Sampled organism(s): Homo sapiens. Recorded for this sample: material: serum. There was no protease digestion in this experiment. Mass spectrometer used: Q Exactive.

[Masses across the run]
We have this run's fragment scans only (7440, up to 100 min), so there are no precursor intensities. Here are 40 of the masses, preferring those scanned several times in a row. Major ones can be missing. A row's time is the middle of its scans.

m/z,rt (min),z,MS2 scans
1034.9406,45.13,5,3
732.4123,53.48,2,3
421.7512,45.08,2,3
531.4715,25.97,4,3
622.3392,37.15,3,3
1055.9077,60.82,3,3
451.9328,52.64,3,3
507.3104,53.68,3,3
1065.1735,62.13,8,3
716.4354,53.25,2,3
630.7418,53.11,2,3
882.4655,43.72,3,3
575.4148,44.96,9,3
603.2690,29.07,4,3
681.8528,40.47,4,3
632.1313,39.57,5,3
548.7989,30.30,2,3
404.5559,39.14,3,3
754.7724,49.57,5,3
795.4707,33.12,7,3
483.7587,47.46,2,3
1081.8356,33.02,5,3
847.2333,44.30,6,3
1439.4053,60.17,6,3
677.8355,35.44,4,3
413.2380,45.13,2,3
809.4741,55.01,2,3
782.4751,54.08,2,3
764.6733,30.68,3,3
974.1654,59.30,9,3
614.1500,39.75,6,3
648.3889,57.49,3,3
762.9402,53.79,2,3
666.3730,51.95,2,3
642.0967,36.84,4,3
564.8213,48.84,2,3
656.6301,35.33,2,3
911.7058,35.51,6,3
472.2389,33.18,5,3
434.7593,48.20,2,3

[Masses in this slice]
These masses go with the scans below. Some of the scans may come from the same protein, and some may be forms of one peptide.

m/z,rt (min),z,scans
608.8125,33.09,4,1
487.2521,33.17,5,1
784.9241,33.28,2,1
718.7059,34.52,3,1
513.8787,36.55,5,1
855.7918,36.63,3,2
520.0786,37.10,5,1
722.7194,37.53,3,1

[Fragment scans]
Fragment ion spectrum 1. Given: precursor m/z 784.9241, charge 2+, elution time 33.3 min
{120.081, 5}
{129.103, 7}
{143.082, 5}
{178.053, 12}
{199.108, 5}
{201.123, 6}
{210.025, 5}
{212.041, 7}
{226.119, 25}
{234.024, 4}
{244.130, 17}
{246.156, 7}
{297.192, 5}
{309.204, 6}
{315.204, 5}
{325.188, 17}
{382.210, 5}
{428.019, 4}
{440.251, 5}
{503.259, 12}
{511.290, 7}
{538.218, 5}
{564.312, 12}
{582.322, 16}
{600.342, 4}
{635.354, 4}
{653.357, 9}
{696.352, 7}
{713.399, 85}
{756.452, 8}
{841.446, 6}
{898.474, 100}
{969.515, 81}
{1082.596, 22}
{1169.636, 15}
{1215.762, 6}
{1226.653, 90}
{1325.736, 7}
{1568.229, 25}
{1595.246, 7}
Best candidate: AATVGSLAGQPLQERA
ID confidence: near certain, 99%
From: Apolipoprotein E (APOE, P02649)
Annotated peaks: y2 +RA at 246.156, y4 +QE at 503.259, y6 +PL at 713.399, y7 +Q at 841.446, y8 +G at 898.474, y9 +A at 969.515, y10 +L at 1082.596, y11 +S at 1169.636, y12 +G at 1226.653, y13 +V at 1325.736, b2 +AA at 143.082, b3 +T at 244.130, b7 at 600.342, b3-H2O at 226.119, b4-H2O at 325.188, b5-H2O at 382.210, b7-H2O at 582.322, b8-H2O at 653.357, int TV at 201.123

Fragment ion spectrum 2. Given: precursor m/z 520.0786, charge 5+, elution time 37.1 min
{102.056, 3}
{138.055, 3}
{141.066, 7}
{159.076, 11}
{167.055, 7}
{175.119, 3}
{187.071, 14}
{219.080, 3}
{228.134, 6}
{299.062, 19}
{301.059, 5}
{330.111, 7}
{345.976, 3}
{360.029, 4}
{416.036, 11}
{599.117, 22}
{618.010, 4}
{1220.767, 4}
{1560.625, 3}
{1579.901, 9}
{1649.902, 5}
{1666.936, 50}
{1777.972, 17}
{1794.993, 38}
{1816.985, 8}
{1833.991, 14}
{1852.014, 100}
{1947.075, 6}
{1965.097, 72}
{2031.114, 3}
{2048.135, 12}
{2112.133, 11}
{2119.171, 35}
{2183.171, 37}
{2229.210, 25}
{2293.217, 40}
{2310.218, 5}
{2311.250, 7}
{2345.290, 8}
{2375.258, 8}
Best candidate: GEVQAM(+15.99)LGQSTEELRVRLASHLR
ID confidence: near certain, 99%
From: Apolipoprotein E (APOE, P02649)
Annotated peaks: y1 +R at 175.119, y10 at 1220.767, y13 +TEE at 1579.901, y14 +S at 1666.936, y15 +Q at 1794.993, y16 +G at 1852.014, y16+++ at 618.010, y17 +L at 1965.097, y18 +M(+15.99) at 2112.133, y19 +A at 2183.171, b2 +GE at 187.071, y14-NH3 at 1649.902, y15-NH3 at 1777.972, y16-H2O at 1833.991, y17-H2O at 1947.075, y18-CH4SO at 2048.135, y19-CH4SO at 2119.171, y20-H2O at 2293.217, a2 at 159.076, int AM(+15.99) at 219.080, int VQ at 228.134, imm. E at 102.056

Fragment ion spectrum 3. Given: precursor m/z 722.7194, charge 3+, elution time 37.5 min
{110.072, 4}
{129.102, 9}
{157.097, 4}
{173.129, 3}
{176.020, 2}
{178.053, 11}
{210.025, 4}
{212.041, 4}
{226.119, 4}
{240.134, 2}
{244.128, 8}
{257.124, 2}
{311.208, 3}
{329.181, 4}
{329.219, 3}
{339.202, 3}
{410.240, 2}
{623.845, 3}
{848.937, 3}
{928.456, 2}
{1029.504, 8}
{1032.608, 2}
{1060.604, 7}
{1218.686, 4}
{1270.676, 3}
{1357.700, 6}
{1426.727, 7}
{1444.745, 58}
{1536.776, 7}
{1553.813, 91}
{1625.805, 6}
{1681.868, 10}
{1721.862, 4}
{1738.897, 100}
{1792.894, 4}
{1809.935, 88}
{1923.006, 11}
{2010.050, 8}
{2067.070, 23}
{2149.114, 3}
Best candidate: VGSLAGQPLQERAQAWGERL
ID confidence: very likely, 90%
From: Apolipoprotein E (APOE, P02649)
Annotated peaks: y13 at 1553.813, y14 +Q at 1681.868, y15 +G at 1738.897, y16 +A at 1809.935, y17 +L at 1923.006, y18 +S at 2010.050, y19 +G at 2067.070, b2 +VG at 157.097, b3 +S at 244.128, y13-NH3 at 1536.776, y15-NH3 at 1721.862, y16-NH3 at 1792.894, b3-H2O at 226.119, b4-H2O at 339.202, b5-H2O at 410.240, a2 at 129.102, int AGQ at 257.124, int GSLA at 329.181

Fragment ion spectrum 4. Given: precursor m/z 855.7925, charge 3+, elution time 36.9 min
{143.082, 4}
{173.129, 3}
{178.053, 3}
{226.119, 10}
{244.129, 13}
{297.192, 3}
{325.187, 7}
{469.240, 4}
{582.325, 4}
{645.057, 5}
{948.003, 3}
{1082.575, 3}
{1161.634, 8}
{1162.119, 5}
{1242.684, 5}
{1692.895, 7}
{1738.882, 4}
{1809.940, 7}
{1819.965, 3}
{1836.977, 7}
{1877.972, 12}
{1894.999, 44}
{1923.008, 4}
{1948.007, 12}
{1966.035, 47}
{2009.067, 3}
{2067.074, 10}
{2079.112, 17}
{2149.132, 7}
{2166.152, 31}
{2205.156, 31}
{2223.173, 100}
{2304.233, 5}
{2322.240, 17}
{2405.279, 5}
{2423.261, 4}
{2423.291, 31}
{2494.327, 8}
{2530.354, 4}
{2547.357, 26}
Compared with scan 1, the neutral mass is about 996.52 Da heavier. The peaks in common include that scan's b2 and b3. Shifted by that mass: scan 1's y2 to 1242.684 (y10 here), y8 to 1894.999 (y16 here), y9 to 1966.035 (y17 here), y10 to 2079.112 (y18 here), y11 to 2166.152 (y19 here).
Best candidate: AATVGSLAGQPLQERAQAWGERLR
ID confidence: very likely, 90%
From: Apolipoprotein E (APOE, P02649)
Annotated peaks: y10 at 1242.684, y16 at 1894.999, y16++ at 948.003, y17 +A at 1966.035, y18 +L at 2079.112, y19 +S at 2166.152, y20 +G at 2223.173, y21 +V at 2322.240, y21++ at 1161.634, y22 +T at 2423.291, y23 +A at 2494.327, b2 +AA at 143.082, b3 +T at 244.129, y14-NH3 at 1692.895, y15-H2O at 1819.965, y16-NH3 at 1877.972, y19-NH3 at 2149.132, y20-H2O at 2205.156, y21-H2O at 2304.233, y22-H2O at 2405.279, b3-H2O at 226.119, b4-H2O at 325.187, b6-H2O at 469.240, b7-H2O at 582.325

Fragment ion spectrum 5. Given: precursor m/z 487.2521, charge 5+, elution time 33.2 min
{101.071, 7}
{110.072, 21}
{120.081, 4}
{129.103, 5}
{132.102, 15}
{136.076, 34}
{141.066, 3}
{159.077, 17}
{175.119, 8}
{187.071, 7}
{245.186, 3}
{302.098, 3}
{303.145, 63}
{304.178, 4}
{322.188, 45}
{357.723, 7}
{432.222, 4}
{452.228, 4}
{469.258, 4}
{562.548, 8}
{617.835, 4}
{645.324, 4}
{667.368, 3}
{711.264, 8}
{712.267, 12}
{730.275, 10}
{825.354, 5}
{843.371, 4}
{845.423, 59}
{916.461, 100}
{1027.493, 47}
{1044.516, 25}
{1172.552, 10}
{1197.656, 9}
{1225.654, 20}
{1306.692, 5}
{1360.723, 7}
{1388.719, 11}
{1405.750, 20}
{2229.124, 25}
Best candidate: DADDLQKRLAVYQAGAREGAER
ID confidence: very likely, 90%
From: Apolipoprotein E (APOE, P02649)
Annotated peaks: y1 +R at 175.119, y4 +GAE at 432.222, y8 at 845.423, y9 +A at 916.461, y10 +Q at 1044.516, b2 +DA at 187.071, b3 +D at 302.098, b11 at 1225.654, b12 +Y at 1388.719, y10-NH3 at 1027.493, y20-NH3 at 2229.124, a2 at 159.077, a11 at 1197.656, a12 at 1360.723, imm. Q at 101.071, imm. Y at 136.076

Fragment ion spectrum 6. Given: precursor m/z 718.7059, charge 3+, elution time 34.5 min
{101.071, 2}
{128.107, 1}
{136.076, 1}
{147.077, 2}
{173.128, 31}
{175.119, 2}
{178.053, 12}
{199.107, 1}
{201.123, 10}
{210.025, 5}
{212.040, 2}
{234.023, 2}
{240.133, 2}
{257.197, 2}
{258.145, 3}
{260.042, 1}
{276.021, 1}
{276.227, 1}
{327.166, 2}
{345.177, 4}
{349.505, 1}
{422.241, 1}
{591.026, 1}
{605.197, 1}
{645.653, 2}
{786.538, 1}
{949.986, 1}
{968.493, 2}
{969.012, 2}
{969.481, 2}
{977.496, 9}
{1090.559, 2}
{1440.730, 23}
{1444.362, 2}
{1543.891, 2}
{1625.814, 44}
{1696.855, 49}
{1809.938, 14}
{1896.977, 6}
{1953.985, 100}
Best candidate: TVGSLAGQPLQERAQAWGER
ID confidence: very likely, 90%
From: Apolipoprotein E (APOE, P02649)
Annotated peaks: y1 +R at 175.119, y12 at 1440.730, y14 +GQ at 1625.814, y15 +A at 1696.855, y16 +L at 1809.938, y17 +S at 1896.977, y18 +G at 1953.985, y18++ at 977.496, b2 +TV at 201.123, b3 +G at 258.145, b4 +S at 345.177, y18-H2O++ at 968.493, b3-H2O at 240.133, b4-H2O at 327.166, a2 at 173.128, imm. Q at 101.071

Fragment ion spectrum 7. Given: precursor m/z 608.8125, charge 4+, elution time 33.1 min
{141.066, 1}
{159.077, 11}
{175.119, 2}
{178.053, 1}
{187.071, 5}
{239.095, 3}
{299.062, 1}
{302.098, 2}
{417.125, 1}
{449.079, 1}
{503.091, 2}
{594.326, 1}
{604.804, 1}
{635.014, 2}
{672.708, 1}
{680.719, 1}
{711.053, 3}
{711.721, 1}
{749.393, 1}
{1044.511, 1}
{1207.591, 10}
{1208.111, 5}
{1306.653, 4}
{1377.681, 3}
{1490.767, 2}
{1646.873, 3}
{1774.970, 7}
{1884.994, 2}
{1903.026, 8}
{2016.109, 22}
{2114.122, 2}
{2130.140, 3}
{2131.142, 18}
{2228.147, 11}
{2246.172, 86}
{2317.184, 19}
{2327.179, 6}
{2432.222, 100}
The same neutral mass as scan 5, in a different charge state and at about the same time. Recurring here: that scan's b2, b3, y1 and y10.
Best candidate: DADDLQKRLAVYQAGAREGAER
ID confidence: near certain, 99%
From: Apolipoprotein E (APOE, P02649)
Annotated peaks: y1 +R at 175.119, y10 at 1044.511, y11 +Y at 1207.591, y12 +V at 1306.653, y13 +A at 1377.681, y14 +L at 1490.767, y15 +R at 1646.873, y16 +K at 1774.970, y17 +Q at 1903.026, y17+++ at 635.014, y18 +L at 2016.109, y18+++ at 672.708, y19 +D at 2131.142, y19+++ at 711.053, y20 +D at 2246.172, y20+++ at 749.393, y21 +A at 2317.184, b2 +DA at 187.071, b3 +D at 302.098, b4 +D at 417.125, y17-H2O at 1884.994, y19-NH3 at 2114.122, y20-H2O at 2228.147, a2 at 159.077, precursor at 2432.222

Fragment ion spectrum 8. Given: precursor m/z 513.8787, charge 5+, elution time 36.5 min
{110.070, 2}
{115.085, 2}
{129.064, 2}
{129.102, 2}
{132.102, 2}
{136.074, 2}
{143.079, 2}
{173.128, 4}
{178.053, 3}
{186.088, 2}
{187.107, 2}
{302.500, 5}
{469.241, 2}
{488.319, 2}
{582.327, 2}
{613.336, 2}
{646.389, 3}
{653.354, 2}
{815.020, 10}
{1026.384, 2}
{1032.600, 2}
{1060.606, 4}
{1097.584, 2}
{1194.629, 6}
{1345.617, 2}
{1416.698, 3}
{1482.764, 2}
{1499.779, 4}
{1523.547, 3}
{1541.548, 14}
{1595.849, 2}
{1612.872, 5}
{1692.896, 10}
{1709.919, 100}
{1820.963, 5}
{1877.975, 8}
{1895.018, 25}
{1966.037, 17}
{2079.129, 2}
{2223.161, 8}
The same neutral mass as scan 4, at another charge and at about the same time. Recurring here: that scan's b2, y16, y17, y18 and y20.
Best candidate: AATVGSLAGQPLQERAQAWGERLR
ID confidence: very likely, 90%
From: Apolipoprotein E (APOE, P02649)
Annotated peaks: y12 at 1499.779, y13 +L at 1612.872, y14 +P at 1709.919, y15+++ +Q at 613.336, y16 +G at 1895.018, y17 +A at 1966.037, y18 +L at 2079.129, y20 +GS at 2223.161, b2 +AA at 143.079, b13 at 1194.629, y12-NH3 at 1482.764, y13-NH3 at 1595.849, y14-NH3 at 1692.896, y15-NH3 at 1820.963, y16-NH3 at 1877.975, b6-H2O at 469.241, b7-H2O at 582.327, b8-H2O at 653.354, a2 at 115.085, int AG at 129.064, int GQ at 186.088

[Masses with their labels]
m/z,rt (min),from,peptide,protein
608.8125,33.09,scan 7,DADDLQKRLAVYQAGAREGAER,APOE
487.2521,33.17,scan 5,DADDLQKRLAVYQAGAREGAER,APOE
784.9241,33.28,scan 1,AATVGSLAGQPLQERA,APOE
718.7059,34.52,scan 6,TVGSLAGQPLQERAQAWGER,APOE
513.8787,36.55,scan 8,AATVGSLAGQPLQERAQAWGERLR,APOE
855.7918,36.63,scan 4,AATVGSLAGQPLQERAQAWGERLR,APOE
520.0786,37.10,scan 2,GEVQAM(+15.99)LGQSTEELRVRLASHLR,APOE
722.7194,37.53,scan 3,VGSLAGQPLQERAQAWGERL,APOE

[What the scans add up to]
- Scans 1, 2, 3, 4, 5, 6, 7 and 8: 6 peptides of Apolipoprotein E (APOE, P02649). These scans cover residues 138-160, 169-190 and 210-233 of its 317 residues.